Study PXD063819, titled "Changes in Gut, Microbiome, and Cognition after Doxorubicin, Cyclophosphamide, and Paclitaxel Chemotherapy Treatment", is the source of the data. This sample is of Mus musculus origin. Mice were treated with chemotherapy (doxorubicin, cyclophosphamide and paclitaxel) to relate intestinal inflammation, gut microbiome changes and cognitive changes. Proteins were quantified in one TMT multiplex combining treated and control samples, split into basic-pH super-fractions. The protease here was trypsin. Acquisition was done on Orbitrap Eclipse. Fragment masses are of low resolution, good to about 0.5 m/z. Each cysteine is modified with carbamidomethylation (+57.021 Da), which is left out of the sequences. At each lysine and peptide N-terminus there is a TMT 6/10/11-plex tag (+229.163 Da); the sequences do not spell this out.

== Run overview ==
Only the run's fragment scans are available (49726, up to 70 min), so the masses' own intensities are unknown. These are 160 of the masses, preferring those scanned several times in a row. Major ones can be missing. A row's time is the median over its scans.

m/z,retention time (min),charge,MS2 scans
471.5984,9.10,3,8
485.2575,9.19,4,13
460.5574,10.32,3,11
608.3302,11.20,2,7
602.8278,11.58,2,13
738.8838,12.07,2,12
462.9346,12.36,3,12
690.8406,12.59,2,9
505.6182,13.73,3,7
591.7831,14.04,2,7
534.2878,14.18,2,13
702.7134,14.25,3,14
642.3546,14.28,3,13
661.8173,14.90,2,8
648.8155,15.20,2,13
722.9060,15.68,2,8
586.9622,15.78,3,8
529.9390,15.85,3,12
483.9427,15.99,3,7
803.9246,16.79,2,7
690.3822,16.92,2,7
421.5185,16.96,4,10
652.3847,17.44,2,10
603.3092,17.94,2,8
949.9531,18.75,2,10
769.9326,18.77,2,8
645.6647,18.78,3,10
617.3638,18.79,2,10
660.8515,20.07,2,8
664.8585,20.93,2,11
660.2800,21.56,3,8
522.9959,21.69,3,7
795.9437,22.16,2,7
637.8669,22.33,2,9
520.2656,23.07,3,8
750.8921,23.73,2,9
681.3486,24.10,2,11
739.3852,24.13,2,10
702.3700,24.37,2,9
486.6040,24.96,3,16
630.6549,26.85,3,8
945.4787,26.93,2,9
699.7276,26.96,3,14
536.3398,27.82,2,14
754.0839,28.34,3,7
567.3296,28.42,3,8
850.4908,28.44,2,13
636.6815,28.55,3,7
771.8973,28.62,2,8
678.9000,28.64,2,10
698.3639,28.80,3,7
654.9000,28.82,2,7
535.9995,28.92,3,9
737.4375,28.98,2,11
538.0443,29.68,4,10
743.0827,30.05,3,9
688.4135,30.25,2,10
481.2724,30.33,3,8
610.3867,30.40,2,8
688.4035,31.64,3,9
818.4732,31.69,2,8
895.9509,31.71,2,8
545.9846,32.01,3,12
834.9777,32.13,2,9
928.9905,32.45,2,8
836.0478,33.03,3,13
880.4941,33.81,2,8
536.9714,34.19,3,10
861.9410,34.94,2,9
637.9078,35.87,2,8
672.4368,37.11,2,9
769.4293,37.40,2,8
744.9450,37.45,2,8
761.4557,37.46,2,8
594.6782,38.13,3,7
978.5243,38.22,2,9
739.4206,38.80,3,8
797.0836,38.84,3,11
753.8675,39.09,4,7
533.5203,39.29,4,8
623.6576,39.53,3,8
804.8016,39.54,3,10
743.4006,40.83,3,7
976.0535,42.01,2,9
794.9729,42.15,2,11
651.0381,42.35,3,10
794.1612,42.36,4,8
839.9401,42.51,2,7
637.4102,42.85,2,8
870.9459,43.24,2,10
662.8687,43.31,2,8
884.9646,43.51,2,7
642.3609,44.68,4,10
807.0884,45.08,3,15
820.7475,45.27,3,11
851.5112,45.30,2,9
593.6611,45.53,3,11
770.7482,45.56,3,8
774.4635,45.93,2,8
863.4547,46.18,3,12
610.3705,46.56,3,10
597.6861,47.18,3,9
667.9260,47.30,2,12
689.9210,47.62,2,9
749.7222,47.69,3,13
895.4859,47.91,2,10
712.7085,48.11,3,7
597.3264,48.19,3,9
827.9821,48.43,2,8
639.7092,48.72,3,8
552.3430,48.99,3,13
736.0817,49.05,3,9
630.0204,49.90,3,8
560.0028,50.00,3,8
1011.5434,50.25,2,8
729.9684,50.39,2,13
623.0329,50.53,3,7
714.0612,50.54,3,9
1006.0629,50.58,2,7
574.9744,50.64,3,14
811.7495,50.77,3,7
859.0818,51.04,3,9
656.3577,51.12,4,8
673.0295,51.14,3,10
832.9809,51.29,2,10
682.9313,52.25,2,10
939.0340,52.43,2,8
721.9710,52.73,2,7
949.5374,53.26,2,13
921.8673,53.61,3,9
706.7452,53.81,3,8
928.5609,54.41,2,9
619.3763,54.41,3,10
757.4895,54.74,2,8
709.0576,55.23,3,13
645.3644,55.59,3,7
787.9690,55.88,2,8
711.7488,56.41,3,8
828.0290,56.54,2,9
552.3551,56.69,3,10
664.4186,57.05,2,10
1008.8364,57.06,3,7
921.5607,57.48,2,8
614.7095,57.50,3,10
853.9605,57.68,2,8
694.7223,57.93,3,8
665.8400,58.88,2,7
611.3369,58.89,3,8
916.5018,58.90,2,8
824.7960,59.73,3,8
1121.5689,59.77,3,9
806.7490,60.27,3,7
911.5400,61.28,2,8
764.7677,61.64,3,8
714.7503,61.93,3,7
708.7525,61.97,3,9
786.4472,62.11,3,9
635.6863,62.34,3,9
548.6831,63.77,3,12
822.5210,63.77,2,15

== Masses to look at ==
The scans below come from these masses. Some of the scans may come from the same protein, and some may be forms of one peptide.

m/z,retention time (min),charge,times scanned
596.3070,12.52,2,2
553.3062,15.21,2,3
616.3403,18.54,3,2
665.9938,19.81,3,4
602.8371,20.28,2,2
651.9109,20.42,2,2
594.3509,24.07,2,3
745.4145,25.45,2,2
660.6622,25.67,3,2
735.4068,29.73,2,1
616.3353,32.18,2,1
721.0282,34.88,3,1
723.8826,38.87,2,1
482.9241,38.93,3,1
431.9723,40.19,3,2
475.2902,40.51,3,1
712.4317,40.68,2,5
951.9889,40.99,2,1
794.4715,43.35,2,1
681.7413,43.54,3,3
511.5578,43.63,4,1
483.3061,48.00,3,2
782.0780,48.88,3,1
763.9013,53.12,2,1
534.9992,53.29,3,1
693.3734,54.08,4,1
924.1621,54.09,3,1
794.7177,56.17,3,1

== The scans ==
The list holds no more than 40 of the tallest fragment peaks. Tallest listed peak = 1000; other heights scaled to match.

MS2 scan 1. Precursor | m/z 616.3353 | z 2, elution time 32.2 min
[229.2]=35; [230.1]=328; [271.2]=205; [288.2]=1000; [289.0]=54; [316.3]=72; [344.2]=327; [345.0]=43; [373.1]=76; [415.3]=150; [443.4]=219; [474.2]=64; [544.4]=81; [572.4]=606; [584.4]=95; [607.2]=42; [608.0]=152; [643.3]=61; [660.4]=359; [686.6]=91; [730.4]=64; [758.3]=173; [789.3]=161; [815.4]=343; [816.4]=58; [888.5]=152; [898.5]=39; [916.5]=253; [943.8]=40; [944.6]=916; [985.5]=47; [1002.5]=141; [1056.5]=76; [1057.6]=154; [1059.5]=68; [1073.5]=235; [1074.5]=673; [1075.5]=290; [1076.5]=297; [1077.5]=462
Ranking: {"NVEWGEIR": "very high"}
Fragment annotation:
  271.2 y2-NH3
  288.2 y2
  316.3 a1
  344.2 b1
  415.3 a2
  443.4 b2
  474.2 y4
  544.4 a3
  572.4 b3
  643.3 y5-NH3
  660.4 y5
  730.4 a4
  758.3 b4
  789.3 y6
  815.4 b5
  816.4 b5 isotope
  888.5 y7
  916.5 a6
  944.6 b6
  1057.6 b7

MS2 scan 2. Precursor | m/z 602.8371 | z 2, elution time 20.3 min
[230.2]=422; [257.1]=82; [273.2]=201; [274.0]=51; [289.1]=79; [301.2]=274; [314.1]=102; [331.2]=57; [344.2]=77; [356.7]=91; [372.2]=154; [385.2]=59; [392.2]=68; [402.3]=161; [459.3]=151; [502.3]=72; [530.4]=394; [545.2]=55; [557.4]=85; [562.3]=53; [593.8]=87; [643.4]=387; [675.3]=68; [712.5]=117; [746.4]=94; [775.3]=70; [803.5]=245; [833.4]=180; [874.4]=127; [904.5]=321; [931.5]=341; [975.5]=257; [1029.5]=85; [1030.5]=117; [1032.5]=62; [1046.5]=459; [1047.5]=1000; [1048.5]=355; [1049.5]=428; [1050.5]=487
Ranking: {"AASALCAGVR": "very high"}
Fragment annotation:
  257.1 y2-NH3
  273.2 a1
  301.2 b1
  314.1 y3-NH3
  331.2 y3
  344.2 a2
  372.2 b2
  385.2 y4-NH3
  402.3 y4
  459.3 b3
  502.3 a4
  530.4 b4
  545.2 y5-NH3
  562.3 y5
  593.8 parent-H2O++
  643.4 b5
  675.3 y6
  746.4 y7
  775.3 a6
  803.5 b6
  833.4 y8
  874.4 b7
  904.5 y9
  931.5 b8
  1030.5 b9

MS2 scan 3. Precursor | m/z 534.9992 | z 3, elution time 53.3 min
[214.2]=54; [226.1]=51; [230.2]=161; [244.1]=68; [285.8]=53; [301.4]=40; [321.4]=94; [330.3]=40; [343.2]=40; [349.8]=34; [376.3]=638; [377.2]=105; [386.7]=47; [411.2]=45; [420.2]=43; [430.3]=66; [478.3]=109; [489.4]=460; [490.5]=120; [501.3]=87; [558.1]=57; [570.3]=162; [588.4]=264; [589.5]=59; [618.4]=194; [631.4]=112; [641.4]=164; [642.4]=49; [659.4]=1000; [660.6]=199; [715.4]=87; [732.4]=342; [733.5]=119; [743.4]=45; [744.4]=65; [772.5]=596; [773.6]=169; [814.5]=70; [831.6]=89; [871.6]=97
Ranking: {"SIASAIVNELK": "very high"}
Fragment annotation:
  321.4 b5-H2O++
  330.3 b5++
  376.3 y1
  377.2 y1 isotope
  386.7 b6++
  430.3 b2
  489.4 y2
  490.5 y2 isotope
  501.3 b3
  570.3 b4-H2O
  588.4 b4
  589.5 b4 isotope
  618.4 y3
  641.4 b5-H2O
  642.4 b5-H2O isotope
  659.4 b5
  715.4 y4-NH3
  732.4 y4
  733.5 y4 isotope
  772.5 b6
  773.6 b6 isotope
  814.5 y5-NH3
  831.6 y5
  871.6 b7

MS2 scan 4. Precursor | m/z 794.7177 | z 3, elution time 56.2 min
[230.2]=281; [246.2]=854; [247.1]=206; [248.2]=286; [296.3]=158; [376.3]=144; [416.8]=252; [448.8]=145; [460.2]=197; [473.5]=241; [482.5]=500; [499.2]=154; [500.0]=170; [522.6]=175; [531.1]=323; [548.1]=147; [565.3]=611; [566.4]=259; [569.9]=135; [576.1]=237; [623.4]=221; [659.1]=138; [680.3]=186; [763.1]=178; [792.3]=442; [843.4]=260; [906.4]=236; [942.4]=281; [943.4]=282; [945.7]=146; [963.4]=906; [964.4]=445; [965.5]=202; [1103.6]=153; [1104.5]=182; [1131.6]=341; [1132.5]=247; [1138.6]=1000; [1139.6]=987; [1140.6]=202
Ranking: {"CWTDNGPALPVVYDFGDAR": "very high"}
Fragment annotation:
  246.2 y2
  565.3 y5
  566.4 y5 isotope
  569.9 y10++
  680.3 y6
  792.3 b4
  843.4 y7
  906.4 b5
  942.4 y8
  963.4 b6
  964.4 b6 isotope
  1104.5 b18++
  1131.6 b8
  1132.5 b8 isotope
  1138.6 y10

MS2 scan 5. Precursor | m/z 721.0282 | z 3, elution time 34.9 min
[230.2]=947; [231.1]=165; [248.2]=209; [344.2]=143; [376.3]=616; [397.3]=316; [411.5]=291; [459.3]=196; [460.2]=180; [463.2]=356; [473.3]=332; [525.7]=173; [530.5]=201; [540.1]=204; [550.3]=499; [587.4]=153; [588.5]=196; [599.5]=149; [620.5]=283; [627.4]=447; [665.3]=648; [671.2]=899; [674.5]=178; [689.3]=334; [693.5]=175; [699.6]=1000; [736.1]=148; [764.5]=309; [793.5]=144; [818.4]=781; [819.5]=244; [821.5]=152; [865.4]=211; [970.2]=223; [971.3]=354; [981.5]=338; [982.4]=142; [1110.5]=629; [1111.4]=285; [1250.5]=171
Ranking: {"ETQTEYEWTVDSSK": "very high"}
Fragment annotation:
  376.3 y1
  463.2 y2
  550.3 y3
  665.3 y4
  689.3 b4
  699.6 b9++
  764.5 y5
  818.4 b5
  819.5 b5 isotope
  865.4 y6
  981.5 b6
  982.4 b6 isotope
  1110.5 b7
  1111.4 b7 isotope

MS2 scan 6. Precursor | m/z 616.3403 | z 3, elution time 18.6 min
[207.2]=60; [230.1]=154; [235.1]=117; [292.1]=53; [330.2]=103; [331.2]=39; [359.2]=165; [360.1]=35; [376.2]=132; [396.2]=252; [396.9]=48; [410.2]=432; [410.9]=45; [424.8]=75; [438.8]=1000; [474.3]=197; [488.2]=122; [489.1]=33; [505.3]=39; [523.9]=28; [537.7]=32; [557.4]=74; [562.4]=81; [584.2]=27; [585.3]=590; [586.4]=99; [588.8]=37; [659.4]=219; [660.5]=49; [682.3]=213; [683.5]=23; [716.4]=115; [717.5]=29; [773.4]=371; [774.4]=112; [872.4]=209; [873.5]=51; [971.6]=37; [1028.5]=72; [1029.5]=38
Ranking: {"EPEPHGVVGGPGEK": "very high"}
Fragment annotation:
  330.2 y4++
  359.2 b1
  360.1 b1 isotope
  376.2 y1
  410.2 b5++
  438.8 b6++
  488.2 b7++ or y2-NH3
  505.3 y2
  537.7 b8++
  562.4 y3
  585.3 b3
  586.4 b3 isotope
  659.4 y4
  660.5 y4 isotope
  682.3 b4
  683.5 b4 isotope
  716.4 y5
  717.5 y5 isotope
  773.4 y6
  774.4 y6 isotope
  872.4 y7
  873.5 y7 isotope
  971.6 y8
  1028.5 y9
  1029.5 y9 isotope

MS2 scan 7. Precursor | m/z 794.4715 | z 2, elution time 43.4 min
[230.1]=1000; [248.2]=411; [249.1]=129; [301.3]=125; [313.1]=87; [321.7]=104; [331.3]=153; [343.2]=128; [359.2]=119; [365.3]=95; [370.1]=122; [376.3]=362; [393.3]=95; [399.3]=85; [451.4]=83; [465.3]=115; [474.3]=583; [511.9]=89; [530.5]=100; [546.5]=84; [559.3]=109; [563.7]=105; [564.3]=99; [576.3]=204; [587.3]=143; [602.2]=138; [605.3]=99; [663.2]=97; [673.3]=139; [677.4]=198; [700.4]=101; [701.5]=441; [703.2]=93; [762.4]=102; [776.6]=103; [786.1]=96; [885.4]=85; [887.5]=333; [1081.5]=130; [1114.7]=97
Ranking: {"EDLNPLTSIK": "very high"}
Fragment annotation:
  331.3 a1
  359.2 b1
  376.3 y1
  474.3 b2
  559.3 a3
  576.3 y3
  587.3 b3
  673.3 a4
  677.4 y4
  701.5 b4
  887.5 y6
  1081.5 b8-H2O
  1114.7 y8

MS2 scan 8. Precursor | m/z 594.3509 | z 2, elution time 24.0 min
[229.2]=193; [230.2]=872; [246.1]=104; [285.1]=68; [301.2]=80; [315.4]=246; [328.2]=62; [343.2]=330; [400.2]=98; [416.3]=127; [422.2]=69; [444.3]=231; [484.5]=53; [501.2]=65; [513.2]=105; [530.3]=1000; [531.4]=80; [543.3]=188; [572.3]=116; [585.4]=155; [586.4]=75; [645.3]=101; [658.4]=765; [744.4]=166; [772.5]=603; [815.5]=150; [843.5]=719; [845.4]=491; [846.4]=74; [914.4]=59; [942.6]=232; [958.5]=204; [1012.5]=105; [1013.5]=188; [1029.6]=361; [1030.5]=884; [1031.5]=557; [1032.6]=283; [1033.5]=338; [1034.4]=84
Ranking: {"LTVDNAVAR": "very high"}
Fragment annotation:
  229.2 y2-NH3
  246.1 y2
  315.4 a1
  328.2 y3-NH3
  343.2 b1
  416.3 y4 or a2
  444.3 b2
  513.2 y5-NH3
  530.3 y5
  531.4 y5 isotope
  543.3 b3
  585.4 parent-H2O++
  645.3 y6
  658.4 b4
  744.4 y7
  772.5 b5
  815.5 a6
  843.5 b6
  845.4 y8
  846.4 y8 isotope
  942.6 b7
  1013.5 b8

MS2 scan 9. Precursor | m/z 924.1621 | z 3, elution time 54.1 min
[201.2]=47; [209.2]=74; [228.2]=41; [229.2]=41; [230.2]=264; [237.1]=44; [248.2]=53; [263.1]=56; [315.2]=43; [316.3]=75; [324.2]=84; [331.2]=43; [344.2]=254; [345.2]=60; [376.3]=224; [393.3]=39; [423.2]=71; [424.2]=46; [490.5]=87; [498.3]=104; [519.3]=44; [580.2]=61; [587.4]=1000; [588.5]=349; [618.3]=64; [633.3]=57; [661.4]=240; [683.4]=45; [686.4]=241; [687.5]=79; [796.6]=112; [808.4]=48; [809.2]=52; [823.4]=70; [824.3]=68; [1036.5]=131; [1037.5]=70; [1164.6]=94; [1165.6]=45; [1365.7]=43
Ranking: {"NPGYFDIQAENLGIWHVPNK": "very high"}
Fragment annotation:
  316.3 a1
  331.2 b4++
  344.2 b1
  376.3 y1
  423.2 b2-H2O
  490.5 y2
  498.3 b3
  587.4 y3
  588.5 y3 isotope
  618.3 b9++
  661.4 b4
  686.4 y4
  687.5 y4 isotope
  796.6 b12++
  808.4 b5
  823.4 y5
  1036.5 b7
  1037.5 b7 isotope
  1164.6 b8

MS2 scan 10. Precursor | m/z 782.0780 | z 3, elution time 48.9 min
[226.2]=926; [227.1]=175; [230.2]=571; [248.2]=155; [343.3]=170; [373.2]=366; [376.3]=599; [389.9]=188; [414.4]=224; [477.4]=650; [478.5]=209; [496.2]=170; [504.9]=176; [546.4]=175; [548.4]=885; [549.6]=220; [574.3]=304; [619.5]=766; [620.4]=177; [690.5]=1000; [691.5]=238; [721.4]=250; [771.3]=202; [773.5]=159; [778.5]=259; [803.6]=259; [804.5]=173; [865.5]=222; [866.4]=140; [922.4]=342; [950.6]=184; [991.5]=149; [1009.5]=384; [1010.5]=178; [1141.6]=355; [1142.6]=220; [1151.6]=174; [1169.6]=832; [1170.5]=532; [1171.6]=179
Ranking: {"IACFGSGSCPQFLAAATK": "very high"}
Fragment annotation:
  343.3 b1
  376.3 y1
  389.9 b5++
  414.4 b2
  477.4 y2
  478.5 y2 isotope
  546.4 a3
  548.4 y3
  574.3 b3
  619.5 y4
  620.4 y4 isotope
  690.5 y5
  691.5 y5 isotope
  721.4 b4
  771.3 b12++
  778.5 b5
  803.6 y6
  804.5 y6 isotope
  865.5 b6
  866.4 b6 isotope
  922.4 b7
  950.6 y7
  991.5 b8-H2O
  1009.5 b8
  1010.5 b8 isotope
  1151.6 b9-H2O
  1169.6 b9
  1170.5 b9 isotope

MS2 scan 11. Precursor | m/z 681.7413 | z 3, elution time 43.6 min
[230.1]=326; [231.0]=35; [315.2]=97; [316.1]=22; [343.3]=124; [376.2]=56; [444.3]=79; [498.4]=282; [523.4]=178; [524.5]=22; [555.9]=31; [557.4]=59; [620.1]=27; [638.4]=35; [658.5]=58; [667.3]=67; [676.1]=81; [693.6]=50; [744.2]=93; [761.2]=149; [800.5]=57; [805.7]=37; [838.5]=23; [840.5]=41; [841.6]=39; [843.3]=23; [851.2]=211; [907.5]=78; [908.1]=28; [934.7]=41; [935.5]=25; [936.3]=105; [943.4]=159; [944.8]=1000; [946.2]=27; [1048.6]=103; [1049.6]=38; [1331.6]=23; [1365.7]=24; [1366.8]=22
Ranking: {"ITITFQDKDFK": "very high"}
Fragment annotation:
  315.2 a1
  343.3 b1
  376.2 y1
  444.3 b2
  498.4 y4++
  523.4 y2
  524.5 y2 isotope
  555.9 y5++
  557.4 b3
  620.1 y6++
  638.4 y3
  658.5 b4
  676.1 parent-H2O+++
  693.6 y7++
  744.2 y8++
  761.2 b9++
  800.5 y9++
  851.2 y10++
  1048.6 b7
  1049.6 b7 isotope

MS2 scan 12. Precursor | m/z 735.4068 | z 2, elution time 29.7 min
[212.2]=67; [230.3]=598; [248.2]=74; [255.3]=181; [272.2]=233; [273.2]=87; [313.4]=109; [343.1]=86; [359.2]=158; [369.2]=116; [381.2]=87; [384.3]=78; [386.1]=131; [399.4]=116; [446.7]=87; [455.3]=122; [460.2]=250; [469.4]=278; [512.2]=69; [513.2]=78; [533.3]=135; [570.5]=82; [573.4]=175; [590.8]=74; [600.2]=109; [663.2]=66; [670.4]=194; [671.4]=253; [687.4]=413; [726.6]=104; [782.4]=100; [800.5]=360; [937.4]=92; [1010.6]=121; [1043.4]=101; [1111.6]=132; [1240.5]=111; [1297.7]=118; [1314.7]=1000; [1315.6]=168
Ranking: {"ETLNLHFNPR": "very high"}
Fragment annotation:
  255.3 y2-NH3
  272.2 y2
  359.2 b1
  369.2 y3-NH3
  386.1 y3
  460.2 b2
  469.4 b6++
  533.3 y4
  573.4 b3
  590.8 b8-H2O++
  670.4 b4-NH3 or y5
  687.4 b4
  726.6 parent-H2O++
  800.5 b5
  1010.6 y8
  1111.6 y9

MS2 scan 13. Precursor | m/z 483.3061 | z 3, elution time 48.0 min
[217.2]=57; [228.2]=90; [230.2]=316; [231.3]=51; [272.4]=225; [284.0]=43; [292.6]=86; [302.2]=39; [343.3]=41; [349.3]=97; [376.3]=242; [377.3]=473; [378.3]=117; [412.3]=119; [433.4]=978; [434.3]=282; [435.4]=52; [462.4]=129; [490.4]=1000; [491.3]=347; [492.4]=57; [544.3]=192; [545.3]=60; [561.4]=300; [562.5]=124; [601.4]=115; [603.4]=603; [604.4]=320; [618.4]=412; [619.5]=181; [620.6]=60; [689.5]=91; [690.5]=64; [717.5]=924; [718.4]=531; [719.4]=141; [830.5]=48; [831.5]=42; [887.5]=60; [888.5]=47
Ranking: {"FLINLGQGK": "very high"}
Fragment annotation:
  217.2 y2++
  302.2 b3++
  349.3 a1
  376.3 y1
  377.3 b1
  378.3 b1 isotope
  433.4 y2
  434.3 y2 isotope
  462.4 a2
  490.4 b2
  491.3 b2 isotope
  544.3 y3-NH3
  545.3 y3-NH3 isotope
  561.4 y3
  562.5 y3 isotope
  601.4 y4-NH3
  603.4 b3
  604.4 b3 isotope
  618.4 y4
  619.5 y4 isotope
  717.5 b4
  718.4 b4 isotope
  830.5 b5
  887.5 b6

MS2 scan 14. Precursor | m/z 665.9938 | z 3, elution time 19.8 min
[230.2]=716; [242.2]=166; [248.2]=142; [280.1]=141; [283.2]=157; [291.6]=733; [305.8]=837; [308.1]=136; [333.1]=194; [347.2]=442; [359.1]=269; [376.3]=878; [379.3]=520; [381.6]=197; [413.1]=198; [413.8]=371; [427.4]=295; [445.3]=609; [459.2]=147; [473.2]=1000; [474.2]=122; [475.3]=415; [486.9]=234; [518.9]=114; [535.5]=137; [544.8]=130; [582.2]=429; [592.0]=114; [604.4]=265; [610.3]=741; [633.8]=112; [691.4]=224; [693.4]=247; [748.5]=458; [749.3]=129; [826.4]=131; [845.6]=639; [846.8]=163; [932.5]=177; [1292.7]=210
Ranking: {"ENHM[Oxidation]CFSPGSEVK": "very high"}
Fragment annotation:
  305.8 b3++
  359.1 b1
  376.3 y1
  379.3 b4++
  445.3 a2
  459.2 b5++
  473.2 b2
  474.2 b2 isotope
  475.3 y2
  582.2 a3
  604.4 y3
  610.3 b3
  691.4 y4
  748.5 y5
  749.3 y5 isotope
  845.6 y6
  846.8 y6 isotope
  932.5 y7

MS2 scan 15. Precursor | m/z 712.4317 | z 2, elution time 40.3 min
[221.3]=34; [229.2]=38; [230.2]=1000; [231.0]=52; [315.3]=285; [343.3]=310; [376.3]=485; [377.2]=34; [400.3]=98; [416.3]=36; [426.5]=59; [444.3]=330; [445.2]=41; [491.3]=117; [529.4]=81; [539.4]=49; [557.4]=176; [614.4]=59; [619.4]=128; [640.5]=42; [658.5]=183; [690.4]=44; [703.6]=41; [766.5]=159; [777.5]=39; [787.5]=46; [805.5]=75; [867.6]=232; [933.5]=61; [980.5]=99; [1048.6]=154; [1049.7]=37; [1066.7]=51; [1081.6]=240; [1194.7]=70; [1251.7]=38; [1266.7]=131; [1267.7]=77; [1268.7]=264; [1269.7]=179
Against scan 11, the neutral mass is about 619.35 Da lighter. Shared peaks include that scan's b1, b2, b3, b4, b7 and y1.
Ranking: {"ITITFQDK": "very high"}
Fragment annotation:
  315.3 a1
  343.3 b1
  376.3 y1
  377.2 y1 isotope
  416.3 a2
  444.3 b2
  445.2 b2 isotope
  491.3 y2
  529.4 a3
  539.4 b3-H2O
  557.4 b3
  619.4 y3
  640.5 b4-H2O
  658.5 b4
  703.6 parent-H2O++
  766.5 y4
  777.5 a5
  787.5 b5-H2O
  805.5 b5
  867.6 y5
  933.5 b6
  980.5 y6
  1048.6 b7
  1049.7 b7 isotope
  1081.6 y7

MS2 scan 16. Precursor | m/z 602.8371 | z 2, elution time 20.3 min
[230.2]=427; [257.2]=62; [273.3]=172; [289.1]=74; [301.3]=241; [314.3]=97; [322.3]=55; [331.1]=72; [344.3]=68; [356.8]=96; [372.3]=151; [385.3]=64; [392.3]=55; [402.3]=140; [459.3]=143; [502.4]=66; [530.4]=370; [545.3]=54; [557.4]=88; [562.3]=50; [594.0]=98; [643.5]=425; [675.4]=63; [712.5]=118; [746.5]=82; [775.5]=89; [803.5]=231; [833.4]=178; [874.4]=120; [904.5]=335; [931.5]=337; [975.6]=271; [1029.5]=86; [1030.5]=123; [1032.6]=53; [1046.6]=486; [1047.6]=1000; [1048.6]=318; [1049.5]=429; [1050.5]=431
The same precursor as scan 2 and at about the same time. Shared peaks include scan 2's b8, b9, y4, y5, y6, y7, y8 and y9.
Ranking: {"AASALCAGVR": "very high"}
Fragment annotation:
  257.2 y2-NH3
  273.3 a1
  301.3 b1
  314.3 y3-NH3
  344.3 a2
  372.3 b2
  385.3 y4-NH3
  402.3 y4
  459.3 b3
  502.4 a4
  530.4 b4
  545.3 y5-NH3
  562.3 y5
  594.0 parent-H2O++
  643.5 b5
  675.4 y6
  746.5 y7
  803.5 b6
  833.4 y8
  874.4 b7
  904.5 y9
  931.5 b8
  1030.5 b9

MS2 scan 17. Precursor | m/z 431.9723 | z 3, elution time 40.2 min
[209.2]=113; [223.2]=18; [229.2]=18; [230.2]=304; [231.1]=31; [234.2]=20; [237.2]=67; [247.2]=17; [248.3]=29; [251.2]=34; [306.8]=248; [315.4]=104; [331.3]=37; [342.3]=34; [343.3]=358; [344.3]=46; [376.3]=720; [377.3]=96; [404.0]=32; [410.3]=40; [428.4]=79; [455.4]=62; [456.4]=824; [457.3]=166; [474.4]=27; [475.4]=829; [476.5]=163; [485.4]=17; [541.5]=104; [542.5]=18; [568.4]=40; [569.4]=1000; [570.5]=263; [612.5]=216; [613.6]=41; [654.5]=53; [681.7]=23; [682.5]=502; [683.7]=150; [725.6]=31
Ranking: {"LLLLHVK": "very high"}
Fragment annotation:
  306.8 y3++
  315.4 a1
  343.3 b1
  376.3 y1
  377.3 y1 isotope
  410.3 b5++
  428.4 a2
  456.4 b2
  475.4 y2
  541.5 a3
  569.4 b3
  570.5 b3 isotope
  612.5 y3
  613.6 y3 isotope
  682.5 b4
  683.7 b4 isotope
  725.6 y4

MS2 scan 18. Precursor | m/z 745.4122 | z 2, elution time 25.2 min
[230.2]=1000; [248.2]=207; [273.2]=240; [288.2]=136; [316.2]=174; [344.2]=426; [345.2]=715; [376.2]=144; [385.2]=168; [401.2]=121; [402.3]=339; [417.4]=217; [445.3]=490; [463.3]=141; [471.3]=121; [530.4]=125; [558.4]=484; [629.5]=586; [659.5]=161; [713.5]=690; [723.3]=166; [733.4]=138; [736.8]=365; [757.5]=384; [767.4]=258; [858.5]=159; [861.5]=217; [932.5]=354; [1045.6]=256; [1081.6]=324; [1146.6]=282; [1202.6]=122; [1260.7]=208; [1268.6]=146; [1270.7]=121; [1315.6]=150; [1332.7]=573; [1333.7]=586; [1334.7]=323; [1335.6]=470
Ranking: {"NTLAQTTENLR": "very high"}
Fragment annotation:
  288.2 y2
  316.2 a1
  344.2 b1
  385.2 y3-NH3
  402.3 y3
  417.4 a2
  445.3 b2
  530.4 a3
  558.4 b3
  629.5 b4
  733.4 y6
  736.8 parent-H2O++
  757.5 b5
  858.5 b6
  861.5 y7
  932.5 y8
  1045.6 y9
  1146.6 y10
  1202.6 b9
  1315.6 b10

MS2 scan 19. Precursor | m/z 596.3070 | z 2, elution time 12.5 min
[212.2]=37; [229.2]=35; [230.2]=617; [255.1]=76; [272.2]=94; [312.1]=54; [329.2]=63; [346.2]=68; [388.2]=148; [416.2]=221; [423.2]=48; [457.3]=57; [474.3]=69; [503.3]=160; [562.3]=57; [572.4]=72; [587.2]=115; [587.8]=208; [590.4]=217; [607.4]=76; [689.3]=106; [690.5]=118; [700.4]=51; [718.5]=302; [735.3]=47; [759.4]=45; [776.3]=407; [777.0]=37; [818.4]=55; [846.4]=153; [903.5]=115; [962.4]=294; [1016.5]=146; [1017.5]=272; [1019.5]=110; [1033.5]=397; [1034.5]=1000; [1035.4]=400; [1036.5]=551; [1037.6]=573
Ranking: {"WSSQQGNR": "very high"}
Fragment annotation:
  272.2 y2-NH3
  329.2 y3-NH3
  346.2 y3
  388.2 a1
  416.2 b1
  457.3 y4-NH3
  474.3 y4
  503.3 b2
  562.3 a3
  572.4 b3-H2O
  587.2 parent-H2O++
  590.4 b3
  689.3 y6
  700.4 b4-H2O
  718.5 b4
  759.4 y7-NH3
  776.3 y7
  818.4 a5
  846.4 b5
  903.5 b6
  1017.5 b7

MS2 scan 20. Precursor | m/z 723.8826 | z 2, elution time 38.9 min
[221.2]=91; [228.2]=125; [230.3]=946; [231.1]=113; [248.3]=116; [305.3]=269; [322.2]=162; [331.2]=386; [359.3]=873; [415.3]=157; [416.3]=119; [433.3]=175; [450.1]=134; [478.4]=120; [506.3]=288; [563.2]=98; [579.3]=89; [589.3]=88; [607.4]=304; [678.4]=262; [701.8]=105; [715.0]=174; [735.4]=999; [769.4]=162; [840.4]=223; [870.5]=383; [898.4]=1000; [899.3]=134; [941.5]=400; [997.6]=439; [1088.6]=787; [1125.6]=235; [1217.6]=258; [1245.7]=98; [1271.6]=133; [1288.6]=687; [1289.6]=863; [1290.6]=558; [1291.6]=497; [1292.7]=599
Ranking: {"EFTAGYVQFR": "very high"}
Fragment annotation:
  322.2 y2
  331.2 a1
  359.3 b1
  478.4 a2
  506.3 b2
  579.3 a3
  589.3 b3-H2O
  607.4 b3
  678.4 b4
  715.0 parent-H2O++
  735.4 b5
  769.4 y6
  840.4 y7
  898.4 b6
  899.3 b6 isotope
  941.5 y8
  997.6 b7
  1088.6 y9
  1125.6 b8

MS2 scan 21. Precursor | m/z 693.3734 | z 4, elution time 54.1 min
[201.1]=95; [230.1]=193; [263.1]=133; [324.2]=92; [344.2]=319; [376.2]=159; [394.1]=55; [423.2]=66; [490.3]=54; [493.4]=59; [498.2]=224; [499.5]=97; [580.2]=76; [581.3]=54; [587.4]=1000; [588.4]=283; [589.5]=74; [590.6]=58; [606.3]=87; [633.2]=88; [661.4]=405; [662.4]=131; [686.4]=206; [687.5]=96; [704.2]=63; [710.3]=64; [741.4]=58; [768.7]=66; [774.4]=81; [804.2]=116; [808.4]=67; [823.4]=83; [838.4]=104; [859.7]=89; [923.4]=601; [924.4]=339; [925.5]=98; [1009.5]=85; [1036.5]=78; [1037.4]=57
Same neutral mass as scan 9, in a different charge state and at about the same time. The peaks in common include scan 9's b4, b5, b7, y1, y2, y3, y4 and y5.
Ranking: {"NPGYFDIQAENLGIWHVPNK": "very high"}
Fragment annotation:
  344.2 b1
  376.2 y1
  423.2 b2-H2O
  490.3 y2
  498.2 b3
  587.4 y3
  588.4 y3 isotope
  633.2 a4
  661.4 b4
  662.4 b4 isotope
  686.4 y4
  687.5 y4 isotope
  768.7 y11++
  804.2 y12++
  808.4 b5
  823.4 y5
  923.4 b6
  924.4 b6 isotope
  1009.5 y6
  1036.5 b7
  1037.4 b7 isotope

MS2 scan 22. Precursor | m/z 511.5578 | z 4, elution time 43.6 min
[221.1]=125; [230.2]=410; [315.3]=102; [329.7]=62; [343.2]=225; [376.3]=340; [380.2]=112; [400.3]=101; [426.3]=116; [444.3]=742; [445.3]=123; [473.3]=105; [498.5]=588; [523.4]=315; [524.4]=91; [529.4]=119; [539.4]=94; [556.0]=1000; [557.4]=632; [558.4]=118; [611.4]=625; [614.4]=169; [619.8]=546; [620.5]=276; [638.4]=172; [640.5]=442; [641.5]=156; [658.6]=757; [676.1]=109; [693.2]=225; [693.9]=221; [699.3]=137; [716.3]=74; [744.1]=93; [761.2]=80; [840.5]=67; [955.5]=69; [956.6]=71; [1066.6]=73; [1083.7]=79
The same neutral mass as scan 11, in a different charge state and at about the same time. Shared peaks include scan 11's y1, y2, y3, y4++, y5++, y6++, y7++ and y8++.
Ranking: {"ITITFQDKDFK": "very high"}
Fragment annotation:
  315.3 a1
  329.7 b4++
  343.2 b1
  376.3 y1
  426.3 b2-H2O
  444.3 b2
  445.3 b2 isotope
  498.5 y4++
  523.4 y2
  524.4 y2 isotope
  529.4 a3
  539.4 b3-H2O
  556.0 y5++
  557.4 b3
  558.4 b3 isotope
  619.8 y6++
  638.4 y3
  640.5 b4-H2O
  641.5 b4-H2O isotope
  693.2 y7++
  744.1 y8++
  761.2 b9++

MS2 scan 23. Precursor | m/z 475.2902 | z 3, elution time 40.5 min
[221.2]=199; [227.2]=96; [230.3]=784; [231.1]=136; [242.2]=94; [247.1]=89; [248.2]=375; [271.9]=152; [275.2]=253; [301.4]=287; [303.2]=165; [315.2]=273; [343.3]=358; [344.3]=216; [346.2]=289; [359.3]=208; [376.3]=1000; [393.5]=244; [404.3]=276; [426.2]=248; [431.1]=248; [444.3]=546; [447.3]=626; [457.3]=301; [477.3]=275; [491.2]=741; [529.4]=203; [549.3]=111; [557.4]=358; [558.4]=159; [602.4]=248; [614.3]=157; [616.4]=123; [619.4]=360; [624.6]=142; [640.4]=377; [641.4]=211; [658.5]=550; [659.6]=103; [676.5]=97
Same neutral mass as scan 15, in a different charge state and at about the same time. The peaks in common include that scan's b1, b2, b3, b4, y1, y2 and y3.
Ranking: {"ITITFQDK": "very high"}
Fragment annotation:
  315.2 a1
  343.3 b1
  359.3 y1-NH3
  376.3 y1
  444.3 b2
  491.2 y2
  529.4 a3
  557.4 b3
  558.4 b3 isotope
  602.4 y3-NH3
  619.4 y3
  658.5 b4
  659.6 b4 isotope

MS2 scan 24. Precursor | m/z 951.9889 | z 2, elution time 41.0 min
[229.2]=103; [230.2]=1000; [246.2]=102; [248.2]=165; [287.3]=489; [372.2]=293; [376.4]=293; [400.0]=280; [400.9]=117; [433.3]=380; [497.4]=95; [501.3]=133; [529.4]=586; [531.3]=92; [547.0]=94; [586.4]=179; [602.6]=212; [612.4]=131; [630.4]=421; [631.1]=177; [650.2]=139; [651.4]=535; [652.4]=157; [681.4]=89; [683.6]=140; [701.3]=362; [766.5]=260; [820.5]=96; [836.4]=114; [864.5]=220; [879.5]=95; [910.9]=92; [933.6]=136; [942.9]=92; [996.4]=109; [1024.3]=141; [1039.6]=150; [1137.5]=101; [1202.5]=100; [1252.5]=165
Ranking: {"GLETAYCIDSMGK": "very high"}
Fragment annotation:
  287.3 b1
  372.2 a2
  376.4 y1
  433.3 y2
  501.3 a3
  529.4 b3
  612.4 b4-H2O
  630.4 b4
  651.4 y4
  652.4 y4 isotope
  683.6 b5-H2O
  701.3 b5
  766.5 y5
  864.5 b6
  879.5 y6
  942.9 parent-H2O++
  1024.3 b7
  1039.6 y7
  1137.5 b8
  1202.5 y8
  1252.5 b9

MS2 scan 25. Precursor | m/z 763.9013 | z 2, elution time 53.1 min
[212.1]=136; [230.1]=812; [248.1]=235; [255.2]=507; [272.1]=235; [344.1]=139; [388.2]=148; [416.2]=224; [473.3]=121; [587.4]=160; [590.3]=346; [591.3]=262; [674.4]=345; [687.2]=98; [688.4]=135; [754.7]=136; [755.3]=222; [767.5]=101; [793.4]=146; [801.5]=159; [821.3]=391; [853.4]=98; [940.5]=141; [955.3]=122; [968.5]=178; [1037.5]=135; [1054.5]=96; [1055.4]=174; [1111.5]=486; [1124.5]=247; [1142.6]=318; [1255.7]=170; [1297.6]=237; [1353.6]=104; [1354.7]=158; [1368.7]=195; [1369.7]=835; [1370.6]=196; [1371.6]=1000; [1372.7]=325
Ranking: {"WGNSFFSSLPR": "very high"}
Fragment annotation:
  255.2 y2-NH3
  272.1 y2
  388.2 a1
  416.2 b1
  473.3 b2
  587.4 b3
  674.4 b4
  688.4 y6-H2O
  793.4 a5
  821.3 b5
  853.4 y7
  940.5 y8
  968.5 b6
  1037.5 b7-H2O or y9-NH3
  1054.5 y9
  1055.4 b7
  1111.5 y10
  1124.5 b8-H2O
  1142.6 b8
  1255.7 b9

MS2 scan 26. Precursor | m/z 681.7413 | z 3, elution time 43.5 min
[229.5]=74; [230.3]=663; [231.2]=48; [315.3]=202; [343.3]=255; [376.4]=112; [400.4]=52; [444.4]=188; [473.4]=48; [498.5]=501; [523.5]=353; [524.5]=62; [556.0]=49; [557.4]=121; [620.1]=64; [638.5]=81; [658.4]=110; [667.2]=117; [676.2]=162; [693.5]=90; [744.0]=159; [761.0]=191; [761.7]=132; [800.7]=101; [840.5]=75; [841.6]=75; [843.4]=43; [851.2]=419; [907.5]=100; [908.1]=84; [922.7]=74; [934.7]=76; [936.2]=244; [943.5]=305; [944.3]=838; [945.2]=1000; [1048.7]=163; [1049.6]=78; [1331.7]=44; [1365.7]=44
The same precursor as scan 11 and at about the same time. The peaks in common include that scan's y3, y4++, y5++, y6++, y7++, y8++, y9++ and y10++.
Ranking: {"ITITFQDKDFK": "very high"}
Fragment annotation:
  315.3 a1
  343.3 b1
  376.4 y1
  444.4 b2
  498.5 y4++
  523.5 y2
  524.5 y2 isotope
  556.0 y5++
  557.4 b3
  620.1 y6++
  638.5 y3
  658.4 b4
  676.2 parent-H2O+++
  693.5 y7++
  744.0 y8++
  761.0 b9++
  800.7 y9++
  851.2 y10++
  1048.7 b7
  1049.6 b7 isotope

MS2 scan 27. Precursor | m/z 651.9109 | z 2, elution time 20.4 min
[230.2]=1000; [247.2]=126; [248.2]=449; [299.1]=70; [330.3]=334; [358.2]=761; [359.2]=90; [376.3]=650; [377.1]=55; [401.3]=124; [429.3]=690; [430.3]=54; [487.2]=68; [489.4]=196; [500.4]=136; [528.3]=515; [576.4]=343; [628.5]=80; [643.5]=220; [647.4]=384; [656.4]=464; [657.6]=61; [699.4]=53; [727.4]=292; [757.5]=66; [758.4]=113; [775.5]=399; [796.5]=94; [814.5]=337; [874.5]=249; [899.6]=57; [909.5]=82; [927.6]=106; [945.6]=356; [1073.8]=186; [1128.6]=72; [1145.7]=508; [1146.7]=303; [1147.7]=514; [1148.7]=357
Ranking: {"QAVQASIK": "very high"}
Fragment annotation:
  330.3 a1
  358.2 b1
  359.2 b1 isotope
  376.3 y1
  377.1 y1 isotope
  401.3 a2
  429.3 b2
  430.3 b2 isotope
  489.4 y2
  500.4 a3
  528.3 b3
  576.4 y3
  628.5 a4
  647.4 y4
  656.4 b4
  657.6 b4 isotope
  699.4 a5
  727.4 b5
  757.5 y5-H2O
  758.4 y5-NH3
  775.5 y5
  796.5 b6-H2O
  814.5 b6
  874.5 y6
  899.6 a7
  909.5 b7-H2O
  927.6 b7
  945.6 y7

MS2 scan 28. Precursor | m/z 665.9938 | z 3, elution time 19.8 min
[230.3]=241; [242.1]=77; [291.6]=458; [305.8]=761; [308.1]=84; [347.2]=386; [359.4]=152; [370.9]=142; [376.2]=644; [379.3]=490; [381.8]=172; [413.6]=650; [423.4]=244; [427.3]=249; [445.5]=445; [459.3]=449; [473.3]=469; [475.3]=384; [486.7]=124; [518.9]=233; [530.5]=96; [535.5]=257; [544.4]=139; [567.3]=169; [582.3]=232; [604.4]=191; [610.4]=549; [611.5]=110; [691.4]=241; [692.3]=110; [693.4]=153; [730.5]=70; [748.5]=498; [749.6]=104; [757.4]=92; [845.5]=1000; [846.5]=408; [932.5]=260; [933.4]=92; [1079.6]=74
The same precursor as scan 14 and at about the same time. The peaks in common include that scan's b5++, y1, y2, y3, y4, y5, y6 and y7.
Ranking: {"ENHM[Oxidation]CFSPGSEVK": "very high"}
Fragment annotation:
  305.8 b3++
  376.2 y1
  379.3 b4++
  423.4 y6++
  459.3 b5++
  473.3 b2
  475.3 y2
  567.3 b7-H2O++
  582.3 a3
  604.4 y3
  610.4 b3
  611.5 b3 isotope
  691.4 y4
  692.3 y4 isotope
  730.5 y5-H2O
  748.5 y5
  749.6 y5 isotope
  757.4 b4
  845.5 y6
  846.5 y6 isotope
  932.5 y7
  933.4 y7 isotope
  1079.6 y8

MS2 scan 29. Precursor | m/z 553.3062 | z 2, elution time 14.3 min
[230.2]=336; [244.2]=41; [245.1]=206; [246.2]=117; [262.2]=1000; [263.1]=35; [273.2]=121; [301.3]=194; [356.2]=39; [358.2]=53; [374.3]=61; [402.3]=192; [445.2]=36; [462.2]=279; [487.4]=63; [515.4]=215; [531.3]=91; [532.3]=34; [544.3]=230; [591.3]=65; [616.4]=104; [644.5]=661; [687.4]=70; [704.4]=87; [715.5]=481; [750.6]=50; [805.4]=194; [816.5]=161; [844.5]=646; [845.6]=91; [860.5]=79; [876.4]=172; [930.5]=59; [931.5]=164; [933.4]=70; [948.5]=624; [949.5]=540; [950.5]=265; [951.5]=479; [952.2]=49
Ranking: {"ATLEAESR": "very high"}
Fragment annotation:
  244.2 y2-H2O
  245.1 y2-NH3
  262.2 y2
  273.2 a1
  301.3 b1
  402.3 b2
  445.2 y4-NH3
  462.2 y4
  487.4 a3
  515.4 b3
  544.3 parent-H2O++
  591.3 y5
  616.4 a4
  644.5 b4
  704.4 y6
  715.5 b5
  805.4 y7
  816.5 a6
  844.5 b6
  845.6 b6 isotope
  931.5 b7

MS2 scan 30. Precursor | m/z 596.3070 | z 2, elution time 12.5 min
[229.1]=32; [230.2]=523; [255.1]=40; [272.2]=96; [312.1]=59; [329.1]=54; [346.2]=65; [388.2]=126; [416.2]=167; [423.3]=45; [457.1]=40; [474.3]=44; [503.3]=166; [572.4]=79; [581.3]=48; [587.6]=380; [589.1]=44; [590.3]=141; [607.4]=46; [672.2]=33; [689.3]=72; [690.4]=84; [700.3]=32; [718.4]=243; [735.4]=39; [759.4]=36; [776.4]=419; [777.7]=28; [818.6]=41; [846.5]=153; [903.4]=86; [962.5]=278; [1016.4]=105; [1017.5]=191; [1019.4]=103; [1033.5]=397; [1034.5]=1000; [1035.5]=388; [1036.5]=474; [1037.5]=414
Same precursor as scan 19 and at about the same time. The peaks in common include that scan's b4, b5, b6, b7, y3, y4, y6 and y7.
Ranking: {"WSSQQGNR": "very high"}
Fragment annotation:
  272.2 y2-NH3
  329.1 y3-NH3
  346.2 y3
  388.2 a1
  416.2 b1
  457.1 y4-NH3
  474.3 y4
  503.3 b2
  572.4 b3-H2O
  587.6 parent-H2O++
  590.3 b3
  672.2 y6-NH3
  689.3 y6
  690.4 a4
  700.3 b4-H2O
  718.4 b4
  759.4 y7-NH3
  776.4 y7
  846.5 b5
  903.4 b6
  1017.5 b7

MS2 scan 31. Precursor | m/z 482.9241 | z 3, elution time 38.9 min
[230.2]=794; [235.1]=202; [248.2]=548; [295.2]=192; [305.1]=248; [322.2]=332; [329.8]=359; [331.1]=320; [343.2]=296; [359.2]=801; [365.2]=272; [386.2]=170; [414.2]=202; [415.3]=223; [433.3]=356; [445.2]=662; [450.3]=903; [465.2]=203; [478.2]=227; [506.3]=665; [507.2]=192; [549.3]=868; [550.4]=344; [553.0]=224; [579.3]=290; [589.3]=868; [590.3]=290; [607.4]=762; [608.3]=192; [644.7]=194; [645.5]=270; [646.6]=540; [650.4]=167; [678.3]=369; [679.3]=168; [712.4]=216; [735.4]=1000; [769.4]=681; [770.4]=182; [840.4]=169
The same neutral mass as scan 20, at another charge and at about the same time. Recurring here: scan 20's b1, b2, b3, b4, b5, y2, y6 and y7.
Ranking: {"EFTAGYVQFR": "very high"}
Fragment annotation:
  305.1 y2-NH3
  322.2 y2
  359.2 b1
  450.3 y3
  478.2 a2
  506.3 b2
  507.2 b2 isotope
  549.3 y4
  550.4 y4 isotope
  579.3 a3
  589.3 b3-H2O
  590.3 b3-H2O isotope
  607.4 b3
  608.3 b3 isotope
  650.4 a4
  678.3 b4
  679.3 b4 isotope
  712.4 y5
  735.4 b5
  769.4 y6
  770.4 y6 isotope
  840.4 y7

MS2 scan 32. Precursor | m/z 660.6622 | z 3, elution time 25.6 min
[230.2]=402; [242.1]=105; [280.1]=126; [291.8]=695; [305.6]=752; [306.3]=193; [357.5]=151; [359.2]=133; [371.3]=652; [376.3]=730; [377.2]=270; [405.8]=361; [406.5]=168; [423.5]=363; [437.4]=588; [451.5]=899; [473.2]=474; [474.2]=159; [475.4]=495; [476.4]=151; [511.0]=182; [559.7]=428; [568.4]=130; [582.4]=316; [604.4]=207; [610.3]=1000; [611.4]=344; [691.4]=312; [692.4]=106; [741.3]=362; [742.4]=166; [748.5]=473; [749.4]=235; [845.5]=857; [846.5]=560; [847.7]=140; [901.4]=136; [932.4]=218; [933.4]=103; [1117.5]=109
Relative to scan 14, this peptide measures about 15.99 Da lighter. Shared peaks include that scan's b3++, y1, y2, y3, y4, y5, y6 and y7. Moved by the same mass, divided by the ion's charge: that scan's b4++ to 371.3, b5++ to 451.5.
Ranking: {"ENHMCFSPGSEVK": "very high"}
Fragment annotation:
  305.6 b3++
  359.2 b1
  371.3 b4++
  376.3 y1
  423.5 y6++
  451.5 b5++
  473.2 b2
  474.2 b2 isotope
  475.4 y2
  476.4 y2 isotope
  568.4 b7++
  582.4 a3
  604.4 y3
  610.3 b3
  611.4 b3 isotope
  691.4 y4
  692.4 y4 isotope
  741.3 b4
  742.4 b4 isotope
  748.5 y5
  749.4 y5 isotope
  845.5 y6
  846.5 y6 isotope
  901.4 b5
  932.4 y7
  933.4 y7 isotope
  1117.5 b7-H2O

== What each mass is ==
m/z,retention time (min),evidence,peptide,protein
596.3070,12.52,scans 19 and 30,WSSQQGNR,Itln1 (or a close relative)
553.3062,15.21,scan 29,ATLEAESR,Dsp
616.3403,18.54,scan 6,EPEPHGVVGGPGEK,Galnt7
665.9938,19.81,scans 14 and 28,ENHM[Oxidation]CFSPGSEVK,Lgals2
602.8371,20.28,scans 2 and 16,AASALCAGVR,Itln1 (or a close relative)
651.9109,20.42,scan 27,QAVQASIK,Galnt7
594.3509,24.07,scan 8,LTVDNAVAR,Dsp
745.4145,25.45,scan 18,NTLAQTTENLR,Dsp
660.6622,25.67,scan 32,ENHMCFSPGSEVK,Lgals2
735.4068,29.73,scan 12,ETLNLHFNPR,Lgals2
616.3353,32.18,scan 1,NVEWGEIR,Galnt7
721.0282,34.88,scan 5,ETQTEYEWTVDSSK,Dsp
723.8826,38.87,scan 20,EFTAGYVQFR,Itln1 (or a close relative)
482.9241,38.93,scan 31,EFTAGYVQFR,Itln1 (or a close relative)
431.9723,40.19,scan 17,LLLLHVK,Agpat1
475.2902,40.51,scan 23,ITITFQDK,Lgals2
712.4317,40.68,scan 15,ITITFQDK,Lgals2
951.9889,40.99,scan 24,GLETAYCIDSMGK,Galnt7
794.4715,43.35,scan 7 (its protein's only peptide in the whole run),EDLNPLTSIK,Scn7a (rests on one peptide)
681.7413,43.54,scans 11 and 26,ITITFQDKDFK,Lgals2
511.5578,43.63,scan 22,ITITFQDKDFK,Lgals2
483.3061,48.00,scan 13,FLINLGQGK,Lgals2
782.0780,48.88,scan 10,IACFGSGSCPQFLAAATK,Birc6
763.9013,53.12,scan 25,WGNSFFSSLPR,Itln1 (or a close relative)
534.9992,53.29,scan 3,SIASAIVNELK,Birc6
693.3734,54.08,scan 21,NPGYFDIQAENLGIWHVPNK,Itln1
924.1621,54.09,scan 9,NPGYFDIQAENLGIWHVPNK,Itln1
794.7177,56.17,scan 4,CWTDNGPALPVVYDFGDAR,Itln1

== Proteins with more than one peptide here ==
- Scans 1, 6, 24 and 27: 4 peptides of N-acetylgalactosaminyltransferase 7 (Galnt7, Q80VA0). These scans cover residues 139-152, 164-171 and 531-551 of its 657 residues.
- Scans 2, 4, 9, 16, 19, 20, 21, 25, 30 and 31: 6 peptides of Intelectin-1a (Itln1, O88310). These scans cover residues 29-39, 100-107, 136-155, 199-217, 230-239 and 246-255 of its 313 residues. 4 of the peptides could also come from a close relative.
- Scans 3 and 10: 2 peptides of Dual E2 ubiquitin-conjugating enzyme/E3 ubiquitin-protein ligase BIRC6 (Birc6, O88738). These scans cover residues 233-243 and 391-408 of its 4882 residues.
- Scans 5, 8, 18 and 29: 4 peptides of Desmoplakin (Dsp, E9Q557). These scans cover residues 1426-1436, 1853-1860, 1964-1977 and 2079-2087 of its 2883 residues.
- Scans 11, 12, 13, 14, 15, 22, 23, 26, 28 and 32: 5 peptides of Galectin-2 (Lgals2, Q9CQW5). These scans cover residues 31-49 and 71-94 of its 130 residues.